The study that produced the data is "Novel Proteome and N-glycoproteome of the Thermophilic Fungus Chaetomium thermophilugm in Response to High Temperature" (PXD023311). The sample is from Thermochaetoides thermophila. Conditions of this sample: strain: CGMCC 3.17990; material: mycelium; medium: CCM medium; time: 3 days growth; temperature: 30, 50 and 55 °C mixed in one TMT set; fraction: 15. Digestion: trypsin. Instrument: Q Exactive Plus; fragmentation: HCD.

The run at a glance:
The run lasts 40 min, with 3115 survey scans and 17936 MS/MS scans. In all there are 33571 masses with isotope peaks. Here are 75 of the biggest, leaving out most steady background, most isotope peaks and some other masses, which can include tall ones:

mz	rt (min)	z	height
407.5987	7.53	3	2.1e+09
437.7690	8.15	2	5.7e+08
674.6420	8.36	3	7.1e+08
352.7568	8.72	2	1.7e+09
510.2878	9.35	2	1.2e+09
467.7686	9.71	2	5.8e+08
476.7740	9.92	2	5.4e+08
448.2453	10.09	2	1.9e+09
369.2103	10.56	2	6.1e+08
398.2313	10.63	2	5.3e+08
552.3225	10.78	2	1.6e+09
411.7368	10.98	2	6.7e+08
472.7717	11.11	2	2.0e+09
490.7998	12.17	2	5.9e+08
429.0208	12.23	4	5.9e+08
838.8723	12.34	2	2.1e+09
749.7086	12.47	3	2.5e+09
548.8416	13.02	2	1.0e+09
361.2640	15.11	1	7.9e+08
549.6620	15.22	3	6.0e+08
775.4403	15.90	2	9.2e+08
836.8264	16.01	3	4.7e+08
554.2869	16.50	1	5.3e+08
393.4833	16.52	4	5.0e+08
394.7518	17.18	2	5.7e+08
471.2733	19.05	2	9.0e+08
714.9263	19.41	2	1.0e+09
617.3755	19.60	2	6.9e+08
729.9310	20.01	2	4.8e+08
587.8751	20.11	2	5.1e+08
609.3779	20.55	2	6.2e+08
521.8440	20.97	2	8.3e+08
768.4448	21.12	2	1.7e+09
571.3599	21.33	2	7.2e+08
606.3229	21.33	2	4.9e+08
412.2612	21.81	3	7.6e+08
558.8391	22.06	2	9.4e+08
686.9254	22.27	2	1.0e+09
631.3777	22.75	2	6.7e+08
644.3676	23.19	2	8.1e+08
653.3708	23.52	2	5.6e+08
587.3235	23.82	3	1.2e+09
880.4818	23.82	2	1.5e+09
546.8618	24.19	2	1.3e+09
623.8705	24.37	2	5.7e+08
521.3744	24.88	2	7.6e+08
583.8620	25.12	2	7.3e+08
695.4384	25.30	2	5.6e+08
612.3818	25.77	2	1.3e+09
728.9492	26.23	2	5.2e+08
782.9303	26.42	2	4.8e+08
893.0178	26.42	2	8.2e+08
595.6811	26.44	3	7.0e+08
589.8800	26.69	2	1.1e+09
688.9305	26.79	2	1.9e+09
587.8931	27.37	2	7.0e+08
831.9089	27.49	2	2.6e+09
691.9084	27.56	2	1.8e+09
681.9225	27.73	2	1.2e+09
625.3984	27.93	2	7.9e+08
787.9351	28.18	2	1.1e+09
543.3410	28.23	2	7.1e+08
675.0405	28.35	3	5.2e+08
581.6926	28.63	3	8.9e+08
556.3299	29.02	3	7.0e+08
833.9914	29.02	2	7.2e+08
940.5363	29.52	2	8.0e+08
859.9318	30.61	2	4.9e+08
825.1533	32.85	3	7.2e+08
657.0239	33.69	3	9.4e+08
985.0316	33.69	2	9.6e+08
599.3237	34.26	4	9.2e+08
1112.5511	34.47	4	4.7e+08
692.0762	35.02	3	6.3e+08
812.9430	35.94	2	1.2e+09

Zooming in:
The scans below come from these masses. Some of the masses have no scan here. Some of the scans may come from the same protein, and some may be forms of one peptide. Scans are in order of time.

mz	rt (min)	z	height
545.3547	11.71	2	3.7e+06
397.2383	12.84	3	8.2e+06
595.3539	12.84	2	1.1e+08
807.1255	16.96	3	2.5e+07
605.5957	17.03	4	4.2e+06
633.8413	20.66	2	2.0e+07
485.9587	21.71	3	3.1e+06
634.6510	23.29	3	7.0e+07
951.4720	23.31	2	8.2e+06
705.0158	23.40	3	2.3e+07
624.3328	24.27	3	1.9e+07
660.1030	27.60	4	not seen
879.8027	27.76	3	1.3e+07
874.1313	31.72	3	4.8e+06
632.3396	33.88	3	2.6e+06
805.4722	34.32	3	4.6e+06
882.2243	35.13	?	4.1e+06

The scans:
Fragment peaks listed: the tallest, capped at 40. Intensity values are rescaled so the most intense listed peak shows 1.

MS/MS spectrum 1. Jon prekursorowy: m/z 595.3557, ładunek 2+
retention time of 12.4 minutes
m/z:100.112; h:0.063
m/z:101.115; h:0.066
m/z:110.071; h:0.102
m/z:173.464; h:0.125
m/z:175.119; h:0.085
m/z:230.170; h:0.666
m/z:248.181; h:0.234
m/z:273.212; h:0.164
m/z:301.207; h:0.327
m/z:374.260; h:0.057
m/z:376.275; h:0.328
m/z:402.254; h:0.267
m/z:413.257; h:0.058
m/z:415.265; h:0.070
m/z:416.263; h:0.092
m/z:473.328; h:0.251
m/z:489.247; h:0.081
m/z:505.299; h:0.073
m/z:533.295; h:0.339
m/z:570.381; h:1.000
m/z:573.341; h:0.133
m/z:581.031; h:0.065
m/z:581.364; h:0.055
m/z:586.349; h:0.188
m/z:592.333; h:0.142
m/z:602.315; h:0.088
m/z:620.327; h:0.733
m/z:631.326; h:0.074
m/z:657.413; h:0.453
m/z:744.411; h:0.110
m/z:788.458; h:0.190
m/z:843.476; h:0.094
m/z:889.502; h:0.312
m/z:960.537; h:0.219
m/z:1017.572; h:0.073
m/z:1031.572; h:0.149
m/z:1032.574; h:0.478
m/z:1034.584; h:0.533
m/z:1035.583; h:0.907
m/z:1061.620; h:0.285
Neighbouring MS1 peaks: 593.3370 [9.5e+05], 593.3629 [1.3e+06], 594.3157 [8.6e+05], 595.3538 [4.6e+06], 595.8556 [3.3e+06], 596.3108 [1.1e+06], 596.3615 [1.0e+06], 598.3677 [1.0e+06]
Proposed sequence: (tmt)-ATMSPPK(tmt) (almost certain, 99%)
Fragment annotation: {"tag ion": 230.170, "a(1)": 273.212, "b(1)": 301.207, "a(2)": 374.260, "y(1)": 376.275, "b(2)": 402.254, "y(2)": 473.328, "a(3)": 505.299, "b(3)": 533.295, "y(3)": 570.381, "precursor-H2O^2": 586.349, "a(4)": 592.333, "b(4)-H2O": 602.315, "b(4)": 620.327, "y(4)": 657.413, "y(5)": 788.458, "y(6)": 889.502}

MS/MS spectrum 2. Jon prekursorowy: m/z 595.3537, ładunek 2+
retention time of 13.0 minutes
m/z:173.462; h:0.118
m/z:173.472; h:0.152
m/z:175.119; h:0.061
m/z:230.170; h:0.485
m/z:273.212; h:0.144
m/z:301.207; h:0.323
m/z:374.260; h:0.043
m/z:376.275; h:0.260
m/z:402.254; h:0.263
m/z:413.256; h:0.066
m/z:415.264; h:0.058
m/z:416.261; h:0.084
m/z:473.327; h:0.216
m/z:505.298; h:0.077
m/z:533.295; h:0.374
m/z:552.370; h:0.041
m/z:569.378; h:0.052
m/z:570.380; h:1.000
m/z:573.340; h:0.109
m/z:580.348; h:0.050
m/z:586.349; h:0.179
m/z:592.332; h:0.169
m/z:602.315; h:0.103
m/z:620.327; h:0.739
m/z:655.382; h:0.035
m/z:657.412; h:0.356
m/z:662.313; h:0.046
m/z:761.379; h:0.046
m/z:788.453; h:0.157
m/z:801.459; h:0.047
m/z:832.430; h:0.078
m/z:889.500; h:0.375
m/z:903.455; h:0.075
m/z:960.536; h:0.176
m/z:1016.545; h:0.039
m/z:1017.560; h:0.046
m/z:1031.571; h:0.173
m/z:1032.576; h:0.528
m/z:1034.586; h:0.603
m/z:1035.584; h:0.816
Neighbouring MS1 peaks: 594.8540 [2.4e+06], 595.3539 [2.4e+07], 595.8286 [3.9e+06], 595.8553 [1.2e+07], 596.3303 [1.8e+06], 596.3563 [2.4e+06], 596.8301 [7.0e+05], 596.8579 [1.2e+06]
The same precursor as scan 1. The peaks in common include that scan's b(3), b(4), y(1), y(2), y(3), y(4), y(5) and y(6).
Proposed sequence: (tmt)-ATMSPPK(tmt) (almost certain, 99%)
Fragment annotation: {"tag ion": 230.170, "a(1)": 273.212, "b(1)": 301.207, "a(2)": 374.260, "y(1)": 376.275, "b(2)": 402.254, "y(2)": 473.327, "a(3)": 505.298, "b(3)": 533.295, "y(3)-H2O": 552.370, "y(3)": 570.380, "precursor-H2O^2": 586.349, "a(4)": 592.332, "b(4)-H2O": 602.315, "b(4)": 620.327, "y(4)": 657.412, "y(5)": 788.453, "y(6)": 889.500}
Probably co-isolated: (tmt)-C(cam)GSGAVAALR (2+, m/z 595.83): y(1) 175.119, b(5) 662.313, b(6) 761.379, y(9) 801.459, b(8) 903.455

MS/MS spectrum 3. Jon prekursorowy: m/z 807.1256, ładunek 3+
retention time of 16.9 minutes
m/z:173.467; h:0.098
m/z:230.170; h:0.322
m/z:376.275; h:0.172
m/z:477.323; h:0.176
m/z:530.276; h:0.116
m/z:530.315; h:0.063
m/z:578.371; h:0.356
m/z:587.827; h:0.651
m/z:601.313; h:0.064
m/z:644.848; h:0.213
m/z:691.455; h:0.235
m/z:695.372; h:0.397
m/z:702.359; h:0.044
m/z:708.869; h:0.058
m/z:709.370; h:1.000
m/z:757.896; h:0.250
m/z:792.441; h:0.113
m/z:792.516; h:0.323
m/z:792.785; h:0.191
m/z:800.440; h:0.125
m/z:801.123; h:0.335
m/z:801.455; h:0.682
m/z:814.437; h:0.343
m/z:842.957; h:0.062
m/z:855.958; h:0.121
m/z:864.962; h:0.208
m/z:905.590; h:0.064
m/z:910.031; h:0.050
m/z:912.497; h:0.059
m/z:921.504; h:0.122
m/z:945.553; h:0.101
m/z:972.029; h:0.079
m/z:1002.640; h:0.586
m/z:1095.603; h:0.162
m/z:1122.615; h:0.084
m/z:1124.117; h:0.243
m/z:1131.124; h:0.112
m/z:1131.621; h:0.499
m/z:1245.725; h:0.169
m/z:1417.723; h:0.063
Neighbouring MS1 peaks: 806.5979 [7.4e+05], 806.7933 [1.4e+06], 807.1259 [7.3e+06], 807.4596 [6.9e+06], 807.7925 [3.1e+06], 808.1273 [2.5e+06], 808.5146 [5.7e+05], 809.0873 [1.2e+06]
Proposed sequence: (tmt)-GNEATK(tmt)DNEPITLTTK(tmt) (almost certain, 99%)
Fragment annotation: {"tag ion": 230.170, "y(1)": 376.275, "y(2)": 477.323, "b(3)": 530.276, "b(6)^2": 530.315, "y(3)": 578.371, "b(7)^2": 587.827, "b(4)": 601.313, "b(8)^2": 644.848, "y(4)": 691.455, "b(5)": 702.359, "b(9)^2": 709.370, "b(10)^2": 757.896, "precursor-H2O^3": 801.123, "precursor-NH3^3": 801.455, "b(11)^2": 814.437, "b(12)-H2O^2": 855.958, "b(12)^2": 864.962, "y(6)": 905.590, "y(12)^2": 910.031, "b(13)-H2O^2": 912.497, "b(13)^2": 921.504, "y(13)^2": 945.553, "b(14)^2": 972.029, "y(7)": 1002.640, "y(9)": 1245.725, "b(9)": 1417.723}

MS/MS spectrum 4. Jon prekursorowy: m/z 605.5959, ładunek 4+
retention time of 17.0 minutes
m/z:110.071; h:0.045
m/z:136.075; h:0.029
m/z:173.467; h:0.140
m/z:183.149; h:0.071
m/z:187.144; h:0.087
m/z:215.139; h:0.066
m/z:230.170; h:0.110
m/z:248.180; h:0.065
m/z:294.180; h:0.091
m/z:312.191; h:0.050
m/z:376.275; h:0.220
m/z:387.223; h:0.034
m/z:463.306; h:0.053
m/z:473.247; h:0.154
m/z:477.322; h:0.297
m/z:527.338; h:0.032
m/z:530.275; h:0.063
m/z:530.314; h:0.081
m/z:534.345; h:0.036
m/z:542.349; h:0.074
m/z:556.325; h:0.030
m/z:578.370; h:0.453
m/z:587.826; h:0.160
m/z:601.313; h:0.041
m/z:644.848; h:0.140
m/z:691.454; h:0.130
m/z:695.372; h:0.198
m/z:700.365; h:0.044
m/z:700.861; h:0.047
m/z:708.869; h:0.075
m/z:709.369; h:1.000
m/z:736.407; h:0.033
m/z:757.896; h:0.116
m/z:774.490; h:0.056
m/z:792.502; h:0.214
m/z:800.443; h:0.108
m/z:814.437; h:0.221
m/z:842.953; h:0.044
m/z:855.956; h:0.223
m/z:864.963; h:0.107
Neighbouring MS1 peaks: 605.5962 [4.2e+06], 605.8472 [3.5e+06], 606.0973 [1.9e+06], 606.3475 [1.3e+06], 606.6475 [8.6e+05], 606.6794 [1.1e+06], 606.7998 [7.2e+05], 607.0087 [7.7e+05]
Same neutral mass as scan 3, at another charge and at about the same time. The peaks in common include scan 3's b(9)^2, b(10)^2, b(11)^2, b(12)^2, y(1), y(2), y(3) and y(4).
Proposed sequence: (tmt)-GNEATK(tmt)DNEPITLTTK(tmt) (almost certain, 99%)
Fragment annotation: {"int IT-CO": 187.144, "int IT": 215.139, "tag ion": 230.170, "int PIT-H2O": 294.180, "int PIT": 312.191, "y(1)": 376.275, "y(2)": 477.322, "b(3)": 530.275, "b(6)^2": 530.314, "y(3)": 578.370, "b(7)^2": 587.826, "b(4)": 601.313, "b(8)^2": 644.848, "y(4)": 691.454, "b(9)-H2O^2": 700.365, "b(9)-NH3^2": 700.861, "b(9)^2": 709.369, "b(10)^2": 757.896, "y(5)-H2O": 774.490, "y(5)": 792.502, "b(11)^2": 814.437, "b(12)-H2O^2": 855.956, "b(12)^2": 864.963}

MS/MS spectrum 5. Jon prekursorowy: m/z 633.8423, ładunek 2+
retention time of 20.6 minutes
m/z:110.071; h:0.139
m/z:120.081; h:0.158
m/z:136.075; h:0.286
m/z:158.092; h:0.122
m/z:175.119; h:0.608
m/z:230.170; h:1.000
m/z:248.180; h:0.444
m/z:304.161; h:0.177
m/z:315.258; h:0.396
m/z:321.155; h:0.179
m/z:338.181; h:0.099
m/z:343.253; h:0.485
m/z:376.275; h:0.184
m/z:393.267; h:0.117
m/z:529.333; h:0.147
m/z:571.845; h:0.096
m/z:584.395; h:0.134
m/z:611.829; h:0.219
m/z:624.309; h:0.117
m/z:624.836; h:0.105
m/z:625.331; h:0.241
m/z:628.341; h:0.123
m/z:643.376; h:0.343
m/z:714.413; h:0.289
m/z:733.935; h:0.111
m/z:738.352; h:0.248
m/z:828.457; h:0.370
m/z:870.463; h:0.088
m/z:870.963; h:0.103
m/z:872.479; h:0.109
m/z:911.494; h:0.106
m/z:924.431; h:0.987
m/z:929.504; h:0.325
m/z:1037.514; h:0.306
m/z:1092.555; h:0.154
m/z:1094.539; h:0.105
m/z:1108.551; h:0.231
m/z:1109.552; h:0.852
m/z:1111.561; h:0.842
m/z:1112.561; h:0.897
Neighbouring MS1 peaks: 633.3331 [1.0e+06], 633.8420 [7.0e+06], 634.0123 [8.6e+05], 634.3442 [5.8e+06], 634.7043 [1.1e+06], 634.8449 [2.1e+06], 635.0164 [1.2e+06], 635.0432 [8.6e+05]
Proposed sequence: (tmt)-IWNANTYR (almost certain, 99%)
Fragment annotation: {"immonium Y": 136.075, "y(1)-NH3": 158.092, "y(1)": 175.119, "tag ion": 230.170, "a(1)": 315.258, "y(2)-NH3": 321.155, "y(2)": 338.181, "b(1)": 343.253, "b(2)": 529.333, "y(5)": 624.309, "precursor-H2O^2": 624.836, "precursor-NH3^2": 625.331, "b(3)": 643.376, "b(4)": 714.413, "y(6)": 738.352, "b(5)": 828.457, "b(6)-H2O": 911.494, "y(7)": 924.431, "b(6)": 929.504}

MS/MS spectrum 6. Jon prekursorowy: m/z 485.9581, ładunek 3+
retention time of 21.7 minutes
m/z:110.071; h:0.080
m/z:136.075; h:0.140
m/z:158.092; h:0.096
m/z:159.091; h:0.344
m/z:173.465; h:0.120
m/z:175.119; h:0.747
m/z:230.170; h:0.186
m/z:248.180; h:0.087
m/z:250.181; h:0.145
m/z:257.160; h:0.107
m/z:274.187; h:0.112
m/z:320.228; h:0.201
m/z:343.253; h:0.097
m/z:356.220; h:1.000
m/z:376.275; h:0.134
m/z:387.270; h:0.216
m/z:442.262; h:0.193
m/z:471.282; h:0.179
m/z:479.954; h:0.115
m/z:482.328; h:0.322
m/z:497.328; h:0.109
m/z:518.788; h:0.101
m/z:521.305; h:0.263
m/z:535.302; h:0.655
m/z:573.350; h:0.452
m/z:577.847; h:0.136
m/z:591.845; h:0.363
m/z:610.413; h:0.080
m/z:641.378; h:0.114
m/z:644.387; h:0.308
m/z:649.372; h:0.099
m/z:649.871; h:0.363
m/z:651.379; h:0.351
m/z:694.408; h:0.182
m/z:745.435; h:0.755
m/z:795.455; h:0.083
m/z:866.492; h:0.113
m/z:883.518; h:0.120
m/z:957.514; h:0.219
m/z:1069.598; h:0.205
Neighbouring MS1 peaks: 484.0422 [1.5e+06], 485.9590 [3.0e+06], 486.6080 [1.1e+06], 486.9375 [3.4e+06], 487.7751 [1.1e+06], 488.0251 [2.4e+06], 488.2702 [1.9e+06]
Proposed sequence: (tmt)-LRPDTAWIVR (almost certain, 99%)
Fragment annotation: {"y(1)-NH3": 158.092, "immonium W": 159.091, "y(1)": 175.119, "tag ion": 230.170, "b(2)^2": 250.181, "y(2)-NH3": 257.160, "y(2)": 274.187, "b(1)": 343.253, "b(4)^2": 356.220, "y(3)": 387.270, "b(6)^2": 442.262, "precursor-H2O^3": 479.954, "b(2)-NH3": 482.328, "b(7)^2": 535.302, "y(4)": 573.350, "b(8)^2": 591.845, "b(9)^2": 641.378, "y(5)": 644.387, "b(4)-NH3": 694.408, "y(6)": 745.435, "b(5)-NH3": 795.455, "b(6)-NH3": 866.492, "b(6)": 883.518, "y(8)": 957.514, "b(7)": 1069.598}

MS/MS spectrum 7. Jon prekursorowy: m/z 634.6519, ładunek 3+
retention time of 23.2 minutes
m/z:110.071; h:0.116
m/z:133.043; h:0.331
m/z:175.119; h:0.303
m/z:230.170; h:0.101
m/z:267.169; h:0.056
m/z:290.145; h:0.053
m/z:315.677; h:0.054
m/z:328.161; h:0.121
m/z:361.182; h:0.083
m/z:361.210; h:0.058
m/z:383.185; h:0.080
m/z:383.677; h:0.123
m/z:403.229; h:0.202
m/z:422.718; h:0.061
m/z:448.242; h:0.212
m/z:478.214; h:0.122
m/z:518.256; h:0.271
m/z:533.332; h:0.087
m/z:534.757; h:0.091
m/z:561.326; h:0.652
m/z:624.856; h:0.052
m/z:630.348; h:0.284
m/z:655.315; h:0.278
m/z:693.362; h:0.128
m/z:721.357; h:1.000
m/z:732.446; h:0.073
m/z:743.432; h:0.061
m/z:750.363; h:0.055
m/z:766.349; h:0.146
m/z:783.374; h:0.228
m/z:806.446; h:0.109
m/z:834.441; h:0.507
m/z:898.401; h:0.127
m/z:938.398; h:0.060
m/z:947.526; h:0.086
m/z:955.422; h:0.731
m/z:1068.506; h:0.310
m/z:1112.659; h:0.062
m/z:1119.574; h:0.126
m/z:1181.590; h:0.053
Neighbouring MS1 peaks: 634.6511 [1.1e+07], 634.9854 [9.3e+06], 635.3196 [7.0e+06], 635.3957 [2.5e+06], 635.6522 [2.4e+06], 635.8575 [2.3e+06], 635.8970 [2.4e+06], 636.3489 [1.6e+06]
Proposed sequence: (tmt)-MSIC(cam)ILGDQHDIDR (almost certain, 99%)
Fragment annotation: {"immonium H": 110.071, "immonium C(cam)": 133.043, "y(1)": 175.119, "tag ion": 230.170, "y(2)": 290.145, "y(5)^2": 328.161, "b(1)": 361.210, "y(6)-H2O^2": 383.185, "y(6)-NH3^2": 383.677, "y(3)": 403.229, "b(2)": 448.242, "y(8)^2": 478.214, "y(4)": 518.256, "a(3)": 533.332, "y(9)^2": 534.757, "b(3)": 561.326, "y(5)": 655.315, "a(4)": 693.362, "b(4)": 721.357, "b(11)^2": 750.363, "y(6)-NH3": 766.349, "y(6)": 783.374, "a(5)": 806.446, "b(5)": 834.441, "y(7)": 898.401, "y(8)-NH3": 938.398, "b(6)": 947.526, "y(8)": 955.422, "y(9)": 1068.506, "b(8)": 1119.574, "y(10)": 1181.590}

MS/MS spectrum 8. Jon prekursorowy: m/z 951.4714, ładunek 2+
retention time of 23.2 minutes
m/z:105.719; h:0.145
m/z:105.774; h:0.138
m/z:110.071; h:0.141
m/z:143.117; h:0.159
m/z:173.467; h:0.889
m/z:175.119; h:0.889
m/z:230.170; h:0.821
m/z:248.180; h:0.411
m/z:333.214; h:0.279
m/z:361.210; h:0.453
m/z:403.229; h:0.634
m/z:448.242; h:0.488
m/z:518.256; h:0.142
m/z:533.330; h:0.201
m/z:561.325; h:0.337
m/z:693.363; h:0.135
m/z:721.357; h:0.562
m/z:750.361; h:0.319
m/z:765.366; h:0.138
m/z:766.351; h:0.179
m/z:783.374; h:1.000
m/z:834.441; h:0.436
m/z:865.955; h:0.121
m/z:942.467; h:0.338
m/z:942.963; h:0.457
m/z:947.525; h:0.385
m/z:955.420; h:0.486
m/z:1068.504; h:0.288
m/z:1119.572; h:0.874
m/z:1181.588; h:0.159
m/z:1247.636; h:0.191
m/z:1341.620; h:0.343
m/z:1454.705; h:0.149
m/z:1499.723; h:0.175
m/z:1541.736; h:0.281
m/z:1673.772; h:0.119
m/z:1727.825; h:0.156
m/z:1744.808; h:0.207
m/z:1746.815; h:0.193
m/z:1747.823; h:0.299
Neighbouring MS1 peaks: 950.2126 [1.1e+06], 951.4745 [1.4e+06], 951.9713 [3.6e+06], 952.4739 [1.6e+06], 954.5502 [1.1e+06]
Same neutral mass as scan 7, in a different charge state and at about the same time. The peaks in common include that scan's b(11)^2, y(1), y(3), y(4), y(6), y(8), y(9) and y(10).
Proposed sequence: (tmt)-MSIC(cam)ILGDQHDIDR (almost certain, 99%)
Fragment annotation: {"immonium H": 110.071, "y(1)": 175.119, "tag ion": 230.170, "a(1)": 333.214, "b(1)": 361.210, "y(3)": 403.229, "b(2)": 448.242, "y(4)": 518.256, "a(3)": 533.330, "b(3)": 561.325, "a(4)": 693.363, "b(4)": 721.357, "b(11)^2": 750.361, "y(6)-H2O": 765.366, "y(6)-NH3": 766.351, "y(6)": 783.374, "b(5)": 834.441, "precursor-H2O^2": 942.467, "precursor-NH3^2": 942.963, "b(6)": 947.525, "y(8)": 955.420, "y(9)": 1068.504, "b(8)": 1119.572, "y(10)": 1181.588, "b(9)": 1247.636, "y(11)": 1341.620, "y(12)": 1454.705, "b(11)": 1499.723, "y(13)": 1541.736, "b(13)": 1727.825}

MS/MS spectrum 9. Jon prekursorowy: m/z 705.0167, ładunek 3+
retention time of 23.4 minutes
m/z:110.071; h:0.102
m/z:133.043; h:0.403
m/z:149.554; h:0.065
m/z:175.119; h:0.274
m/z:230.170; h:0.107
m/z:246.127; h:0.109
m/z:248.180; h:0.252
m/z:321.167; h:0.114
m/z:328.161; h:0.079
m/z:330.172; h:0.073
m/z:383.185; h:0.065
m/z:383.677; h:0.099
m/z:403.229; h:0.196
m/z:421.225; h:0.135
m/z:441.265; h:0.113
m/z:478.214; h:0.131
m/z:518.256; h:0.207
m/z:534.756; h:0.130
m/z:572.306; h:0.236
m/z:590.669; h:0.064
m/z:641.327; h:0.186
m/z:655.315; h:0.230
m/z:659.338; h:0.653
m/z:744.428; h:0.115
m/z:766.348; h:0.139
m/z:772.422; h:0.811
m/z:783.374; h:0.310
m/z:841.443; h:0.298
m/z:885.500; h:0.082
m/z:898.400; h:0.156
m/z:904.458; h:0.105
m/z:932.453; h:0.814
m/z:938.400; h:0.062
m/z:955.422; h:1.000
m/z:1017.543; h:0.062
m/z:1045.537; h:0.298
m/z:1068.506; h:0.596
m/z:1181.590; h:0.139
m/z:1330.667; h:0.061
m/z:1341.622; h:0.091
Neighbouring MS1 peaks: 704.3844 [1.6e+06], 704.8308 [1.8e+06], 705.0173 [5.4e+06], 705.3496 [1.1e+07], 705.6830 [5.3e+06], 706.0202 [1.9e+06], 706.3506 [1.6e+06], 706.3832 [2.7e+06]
Compared with scan 7, the neutral mass is about 211.09 Da heavier. Shared peaks include that scan's y(5)^2, y(6), y(7), y(8), y(8)^2, y(9), y(9)^2 and y(10). Shifted by that mass: scan 7's b(1) to 572.306 (b(3) here), b(2) to 659.338 (b(4) here), b(3) to 772.422 (b(5) here), b(4) to 932.453 (b(6) here), b(5) to 1045.537 (b(7) here).
Proposed sequence: (tmt)-PNMSIC(cam)ILGDQHDIDR (almost certain, 99%)
Fragment annotation: {"immonium H": 110.071, "immonium C(cam)": 133.043, "y(1)": 175.119, "tag ion": 230.170, "y(5)^2": 328.161, "y(6)-H2O^2": 383.185, "y(6)-NH3^2": 383.677, "y(3)": 403.229, "b(2)": 441.265, "y(8)^2": 478.214, "y(4)": 518.256, "y(9)^2": 534.756, "b(3)": 572.306, "b(4)-H2O": 641.327, "y(5)": 655.315, "b(4)": 659.338, "a(5)": 744.428, "y(6)-NH3": 766.348, "b(5)": 772.422, "y(6)": 783.374, "y(7)": 898.400, "a(6)": 904.458, "b(6)": 932.453, "y(8)-NH3": 938.400, "y(8)": 955.422, "a(7)": 1017.543, "b(7)": 1045.537, "y(9)": 1068.506, "y(10)": 1181.590, "b(10)": 1330.667, "y(11)": 1341.622}

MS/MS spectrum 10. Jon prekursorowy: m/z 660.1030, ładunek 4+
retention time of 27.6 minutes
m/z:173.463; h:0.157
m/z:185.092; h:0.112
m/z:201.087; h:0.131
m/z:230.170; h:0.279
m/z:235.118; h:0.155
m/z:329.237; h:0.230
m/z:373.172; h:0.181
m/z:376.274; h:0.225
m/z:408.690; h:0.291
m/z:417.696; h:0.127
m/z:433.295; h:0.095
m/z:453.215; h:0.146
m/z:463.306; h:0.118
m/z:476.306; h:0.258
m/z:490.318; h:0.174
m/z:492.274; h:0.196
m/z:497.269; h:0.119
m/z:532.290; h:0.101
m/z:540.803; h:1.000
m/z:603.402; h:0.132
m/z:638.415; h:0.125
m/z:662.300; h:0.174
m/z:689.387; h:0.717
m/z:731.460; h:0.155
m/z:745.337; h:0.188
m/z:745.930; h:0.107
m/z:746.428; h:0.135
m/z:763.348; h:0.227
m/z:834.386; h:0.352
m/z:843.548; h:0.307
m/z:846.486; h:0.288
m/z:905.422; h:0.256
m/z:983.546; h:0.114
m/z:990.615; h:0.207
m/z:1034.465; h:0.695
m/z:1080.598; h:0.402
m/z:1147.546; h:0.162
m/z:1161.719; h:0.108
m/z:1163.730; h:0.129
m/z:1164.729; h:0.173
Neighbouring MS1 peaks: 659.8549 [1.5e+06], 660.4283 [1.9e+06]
Proposed sequence: (tmt)-GDMETAAELLPSIPHDQLNK(tmt) (almost certain, 99%)
Fragment annotation: {"int PS": 185.092, "int AE": 201.087, "tag ion": 230.170, "int PH": 235.118, "int ETAA": 373.172, "y(1)": 376.274, "y(2)": 490.318, "y(6)^2": 492.274, "y(7)-NH3^2": 532.290, "y(7)^2": 540.803, "y(3)": 603.402, "b(4)": 662.300, "y(10)^2": 689.387, "y(4)": 731.460, "b(5)-H2O": 745.337, "y(11)^2": 745.930, "y(11)^2 isotope": 746.428, "b(5)": 763.348, "b(6)": 834.386, "y(5)": 846.486, "b(7)": 905.422, "y(6)": 983.546, "b(8)": 1034.465, "y(7)": 1080.598, "b(9)": 1147.546}

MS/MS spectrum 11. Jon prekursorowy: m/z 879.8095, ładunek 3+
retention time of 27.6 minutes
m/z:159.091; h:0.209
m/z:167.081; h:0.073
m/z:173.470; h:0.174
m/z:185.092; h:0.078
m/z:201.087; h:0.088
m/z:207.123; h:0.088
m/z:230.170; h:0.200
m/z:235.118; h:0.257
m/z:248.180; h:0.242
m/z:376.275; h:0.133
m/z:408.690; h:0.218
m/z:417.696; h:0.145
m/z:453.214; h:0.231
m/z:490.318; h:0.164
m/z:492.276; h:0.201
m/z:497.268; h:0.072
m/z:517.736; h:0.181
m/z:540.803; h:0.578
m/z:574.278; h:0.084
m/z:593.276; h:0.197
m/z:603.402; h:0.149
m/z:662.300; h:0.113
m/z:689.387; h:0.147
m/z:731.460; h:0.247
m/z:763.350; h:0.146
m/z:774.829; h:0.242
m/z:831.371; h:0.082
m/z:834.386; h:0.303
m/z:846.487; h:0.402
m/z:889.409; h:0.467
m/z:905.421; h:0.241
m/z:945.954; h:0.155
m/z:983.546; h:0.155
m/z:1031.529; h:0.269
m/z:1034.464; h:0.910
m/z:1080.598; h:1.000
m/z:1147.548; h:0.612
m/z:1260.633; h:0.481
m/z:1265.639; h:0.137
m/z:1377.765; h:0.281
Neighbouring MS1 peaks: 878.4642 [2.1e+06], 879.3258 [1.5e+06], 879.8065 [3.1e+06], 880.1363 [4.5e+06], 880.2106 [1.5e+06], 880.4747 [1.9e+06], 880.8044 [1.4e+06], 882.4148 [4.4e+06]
The same neutral mass as scan 10, in a different charge state and at about the same time. Shared peaks include that scan's y(3), y(4), y(5), y(6), y(6)^2, y(7), y(7)^2 and y(10)^2.
Proposed sequence: (tmt)-GDMETAAELLPSIPHDQLNK(tmt) (highly likely, 90%)
Fragment annotation: {"int PS-H2O": 167.081, "int PS": 185.092, "int AE": 201.087, "int PH-CO": 207.123, "tag ion": 230.170, "int PH": 235.118, "y(1)": 376.275, "y(2)": 490.318, "y(6)^2": 492.276, "y(7)^2": 540.803, "y(3)": 603.402, "b(4)": 662.300, "y(10)^2": 689.387, "y(4)": 731.460, "b(5)": 763.350, "b(6)": 834.386, "y(5)": 846.487, "b(7)": 905.421, "y(6)": 983.546, "b(8)": 1034.464, "y(7)": 1080.598, "b(9)": 1147.548, "b(10)": 1260.633, "y(10)": 1377.765}

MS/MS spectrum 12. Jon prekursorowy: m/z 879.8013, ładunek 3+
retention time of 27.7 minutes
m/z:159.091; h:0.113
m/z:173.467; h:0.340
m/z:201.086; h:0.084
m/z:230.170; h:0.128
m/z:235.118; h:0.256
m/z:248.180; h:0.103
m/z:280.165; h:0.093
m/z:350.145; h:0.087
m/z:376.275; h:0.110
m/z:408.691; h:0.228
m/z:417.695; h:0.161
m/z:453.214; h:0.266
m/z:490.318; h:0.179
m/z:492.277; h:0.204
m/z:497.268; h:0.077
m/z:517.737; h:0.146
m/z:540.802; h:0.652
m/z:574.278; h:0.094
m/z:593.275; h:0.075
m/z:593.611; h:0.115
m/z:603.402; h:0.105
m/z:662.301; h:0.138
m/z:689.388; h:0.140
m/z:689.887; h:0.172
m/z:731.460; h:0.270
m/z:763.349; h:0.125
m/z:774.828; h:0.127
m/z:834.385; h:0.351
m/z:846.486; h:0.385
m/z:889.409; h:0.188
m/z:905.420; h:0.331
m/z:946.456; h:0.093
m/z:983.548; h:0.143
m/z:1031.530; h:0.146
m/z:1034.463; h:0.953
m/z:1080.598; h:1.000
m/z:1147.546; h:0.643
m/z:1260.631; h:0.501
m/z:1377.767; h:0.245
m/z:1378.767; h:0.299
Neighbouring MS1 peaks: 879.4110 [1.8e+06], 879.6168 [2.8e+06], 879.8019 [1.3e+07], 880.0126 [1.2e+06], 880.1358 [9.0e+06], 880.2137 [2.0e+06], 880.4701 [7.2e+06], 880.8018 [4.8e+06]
Same neutral mass as scan 10, at another charge and at about the same time. Recurring here: scan 10's y(3), y(4), y(5), y(6), y(6)^2, y(7), y(7)^2 and y(10)^2.
Proposed sequence: (tmt)-GDMETAAELLPSIPHDQLNK(tmt) (almost certain, 99%)
Fragment annotation: {"int AE": 201.086, "tag ion": 230.170, "int PH": 235.118, "int PHD": 350.145, "y(1)": 376.275, "y(2)": 490.318, "y(6)^2": 492.277, "y(7)^2": 540.802, "y(3)": 603.402, "b(4)": 662.301, "y(10)^2": 689.388, "y(10)^2 isotope": 689.887, "y(4)": 731.460, "b(5)": 763.349, "b(6)": 834.385, "y(5)": 846.486, "b(7)": 905.420, "y(6)": 983.548, "b(8)": 1034.463, "y(7)": 1080.598, "b(9)": 1147.546, "b(10)": 1260.631, "y(10)": 1377.767, "y(10) isotope": 1378.767}

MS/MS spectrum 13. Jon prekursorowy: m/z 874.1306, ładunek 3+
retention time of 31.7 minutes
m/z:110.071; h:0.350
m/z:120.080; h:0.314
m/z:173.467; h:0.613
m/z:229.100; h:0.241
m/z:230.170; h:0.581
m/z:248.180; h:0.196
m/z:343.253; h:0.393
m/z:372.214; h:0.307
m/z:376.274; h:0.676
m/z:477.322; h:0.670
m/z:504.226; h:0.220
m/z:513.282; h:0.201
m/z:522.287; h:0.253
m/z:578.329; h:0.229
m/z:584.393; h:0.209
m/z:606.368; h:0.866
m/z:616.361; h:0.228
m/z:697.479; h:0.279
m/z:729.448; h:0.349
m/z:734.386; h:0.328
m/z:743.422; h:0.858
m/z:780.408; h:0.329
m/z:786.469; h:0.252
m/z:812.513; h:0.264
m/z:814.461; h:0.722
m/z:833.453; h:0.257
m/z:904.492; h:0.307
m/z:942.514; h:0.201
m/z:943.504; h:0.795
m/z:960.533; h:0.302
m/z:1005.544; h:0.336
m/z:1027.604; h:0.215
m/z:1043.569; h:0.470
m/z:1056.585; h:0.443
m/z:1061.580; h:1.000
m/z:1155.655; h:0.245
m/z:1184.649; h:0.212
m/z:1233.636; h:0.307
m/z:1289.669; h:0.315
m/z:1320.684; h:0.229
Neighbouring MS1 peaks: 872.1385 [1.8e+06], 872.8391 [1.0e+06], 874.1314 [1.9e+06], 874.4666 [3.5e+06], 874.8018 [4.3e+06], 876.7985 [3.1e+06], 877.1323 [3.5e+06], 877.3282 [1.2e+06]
Proposed sequence: (tmt)-IWSLGSSTPMFQLEAHETK(tmt) (almost certain, 99%)
Fragment annotation: {"immonium H": 110.071, "immonium F": 120.080, "int PM": 229.100, "tag ion": 230.170, "b(1)": 343.253, "y(4)^2": 372.214, "y(1)": 376.274, "y(2)": 477.322, "int PMFQ": 504.226, "y(3)": 606.368, "b(3)": 616.361, "b(4)": 729.448, "y(4)": 743.422, "y(11)^2": 780.408, "b(5)": 786.469, "y(5)": 814.461, "b(7)-H2O": 942.514, "y(6)": 943.504, "b(7)": 960.533, "b(8)-H2O": 1043.569, "y(7)": 1056.585, "b(8)": 1061.580, "y(8)": 1184.649, "b(10)": 1289.669}

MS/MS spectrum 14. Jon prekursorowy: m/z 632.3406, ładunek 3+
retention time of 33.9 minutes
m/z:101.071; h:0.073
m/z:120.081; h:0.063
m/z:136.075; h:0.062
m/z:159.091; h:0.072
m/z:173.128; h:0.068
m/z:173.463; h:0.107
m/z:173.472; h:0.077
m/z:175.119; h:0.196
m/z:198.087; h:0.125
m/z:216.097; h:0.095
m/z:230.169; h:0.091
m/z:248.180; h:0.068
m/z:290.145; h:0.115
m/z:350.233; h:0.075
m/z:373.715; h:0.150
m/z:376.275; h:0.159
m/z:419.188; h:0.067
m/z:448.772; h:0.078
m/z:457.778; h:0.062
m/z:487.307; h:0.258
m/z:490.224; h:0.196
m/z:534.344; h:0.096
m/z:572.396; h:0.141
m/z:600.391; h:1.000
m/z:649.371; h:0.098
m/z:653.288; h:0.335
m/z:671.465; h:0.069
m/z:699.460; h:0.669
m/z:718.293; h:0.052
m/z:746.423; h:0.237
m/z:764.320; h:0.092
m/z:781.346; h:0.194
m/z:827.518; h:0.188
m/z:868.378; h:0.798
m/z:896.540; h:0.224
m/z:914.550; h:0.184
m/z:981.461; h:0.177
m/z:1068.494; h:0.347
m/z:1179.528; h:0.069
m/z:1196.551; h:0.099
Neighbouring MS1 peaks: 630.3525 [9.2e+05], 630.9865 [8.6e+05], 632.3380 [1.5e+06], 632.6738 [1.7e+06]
Proposed sequence: (tmt)-IGSLVQSLSQYAEDR (almost certain, 99%)
Fragment annotation: {"immonium Q": 101.071, "immonium Y": 136.075, "y(1)": 175.119, "int QS-H2O": 198.087, "int QS": 216.097, "tag ion": 230.169, "y(2)": 290.145, "y(3)": 419.188, "b(3)": 487.307, "y(4)": 490.224, "a(4)": 572.396, "b(4)": 600.391, "y(5)": 653.288, "a(5)": 671.465, "b(5)": 699.460, "y(6)-NH3": 764.320, "y(6)": 781.346, "b(6)": 827.518, "y(7)": 868.378, "b(7)-H2O": 896.540, "b(7)": 914.550, "y(8)": 981.461, "y(9)": 1068.494, "y(10)-NH3": 1179.528, "y(10)": 1196.551}

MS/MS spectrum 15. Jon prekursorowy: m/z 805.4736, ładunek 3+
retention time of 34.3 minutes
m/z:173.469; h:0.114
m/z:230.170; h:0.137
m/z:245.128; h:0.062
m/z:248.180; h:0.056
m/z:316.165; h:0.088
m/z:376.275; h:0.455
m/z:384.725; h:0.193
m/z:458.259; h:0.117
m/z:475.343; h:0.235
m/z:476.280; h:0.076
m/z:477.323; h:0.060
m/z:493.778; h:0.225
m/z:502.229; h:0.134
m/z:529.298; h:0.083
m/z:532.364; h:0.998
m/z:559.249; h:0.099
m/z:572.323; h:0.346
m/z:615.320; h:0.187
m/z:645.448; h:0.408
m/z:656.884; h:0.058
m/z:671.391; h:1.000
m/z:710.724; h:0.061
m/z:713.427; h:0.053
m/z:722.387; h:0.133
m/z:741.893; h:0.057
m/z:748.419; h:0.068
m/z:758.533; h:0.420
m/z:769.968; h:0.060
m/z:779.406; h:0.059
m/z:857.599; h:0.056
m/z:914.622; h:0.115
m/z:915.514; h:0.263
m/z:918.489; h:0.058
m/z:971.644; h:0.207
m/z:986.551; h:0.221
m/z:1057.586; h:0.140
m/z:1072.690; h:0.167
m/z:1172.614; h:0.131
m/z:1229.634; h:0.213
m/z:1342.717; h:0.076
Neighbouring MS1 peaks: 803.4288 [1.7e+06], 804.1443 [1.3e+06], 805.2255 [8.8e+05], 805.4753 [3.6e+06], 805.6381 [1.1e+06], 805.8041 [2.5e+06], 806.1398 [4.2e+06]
Proposed sequence: (tmt)-GGLDVPFAADGLTGGVLLGVK(tmt) (almost certain, 99%)
Fragment annotation: {"tag ion": 230.170, "int PF": 245.128, "int PFA": 316.165, "y(1)": 376.275, "y(2)": 475.343, "int PFAAD": 502.229, "y(3)": 532.364, "int PFAADG": 559.249, "b(4)": 572.323, "y(4)": 645.448, "b(5)": 671.391, "y(5)": 758.533, "y(6)": 857.599, "y(7)": 914.622, "b(7)": 915.514, "y(8)": 971.644, "b(8)": 986.551, "b(9)": 1057.586, "y(9)": 1072.690, "b(10)": 1172.614, "b(11)": 1229.634, "b(12)": 1342.717}

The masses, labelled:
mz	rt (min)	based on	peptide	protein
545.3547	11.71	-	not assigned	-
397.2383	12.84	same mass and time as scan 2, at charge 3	(tmt)-ATMSPPK(tmt)	Ribosomal protein (G0S4Z9)
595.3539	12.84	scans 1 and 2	(tmt)-ATMSPPK(tmt)	Ribosomal protein (G0S4Z9)
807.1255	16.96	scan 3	(tmt)-GNEATK(tmt)DNEPITLTTK(tmt)	Coatomer subunit beta' (G0S7Y9)
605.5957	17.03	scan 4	(tmt)-GNEATK(tmt)DNEPITLTTK(tmt)	Coatomer subunit beta' (G0S7Y9)
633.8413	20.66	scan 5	(tmt)-IWNANTYR	Coatomer subunit beta' (G0S7Y9)
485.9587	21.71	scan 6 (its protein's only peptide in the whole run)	(tmt)-LRPDTAWIVR	N-acetyltransferase-like protein (G0S1V5) (rests on one peptide)
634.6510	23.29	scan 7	(tmt)-MSIC(cam)ILGDQHDIDR	Ribosomal protein (G0S4Z9)
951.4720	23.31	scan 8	(tmt)-MSIC(cam)ILGDQHDIDR	Ribosomal protein (G0S4Z9)
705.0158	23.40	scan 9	(tmt)-PNMSIC(cam)ILGDQHDIDR	Ribosomal protein (G0S4Z9)
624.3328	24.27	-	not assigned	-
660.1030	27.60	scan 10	(tmt)-GDMETAAELLPSIPHDQLNK(tmt)	Coatomer subunit beta' (G0S7Y9)
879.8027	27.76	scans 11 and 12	(tmt)-GDMETAAELLPSIPHDQLNK(tmt)	Coatomer subunit beta' (G0S7Y9)
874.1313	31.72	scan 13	(tmt)-IWSLGSSTPMFQLEAHETK(tmt)	Coatomer subunit beta' (G0S7Y9)
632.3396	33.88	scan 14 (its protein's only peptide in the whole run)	(tmt)-IGSLVQSLSQYAEDR	Exocyst complex component SEC15 (G0S4E5) (rests on one peptide)
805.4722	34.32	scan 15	(tmt)-GGLDVPFAADGLTGGVLLGVK(tmt)	Coatomer subunit beta' (G0S7Y9)
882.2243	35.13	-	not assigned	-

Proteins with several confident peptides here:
- Scans 1, 2, 7, 8 and 9: 3 peptides of Ribosomal protein (CTHT_0023560, G0S4Z9, Chaetomium thermophilum). These scans cover residues 61-76 and 208-214 of its 217 residues.
- Scans 3, 4, 5, 10, 11, 12, 13 and 15: 5 peptides of Coatomer subunit beta' (CTHT_0037490, G0S7Y9, Chaetomium thermophilum). These scans cover residues 167-185, 254-261, 328-343, 422-442 and 600-619 of its 833 residues.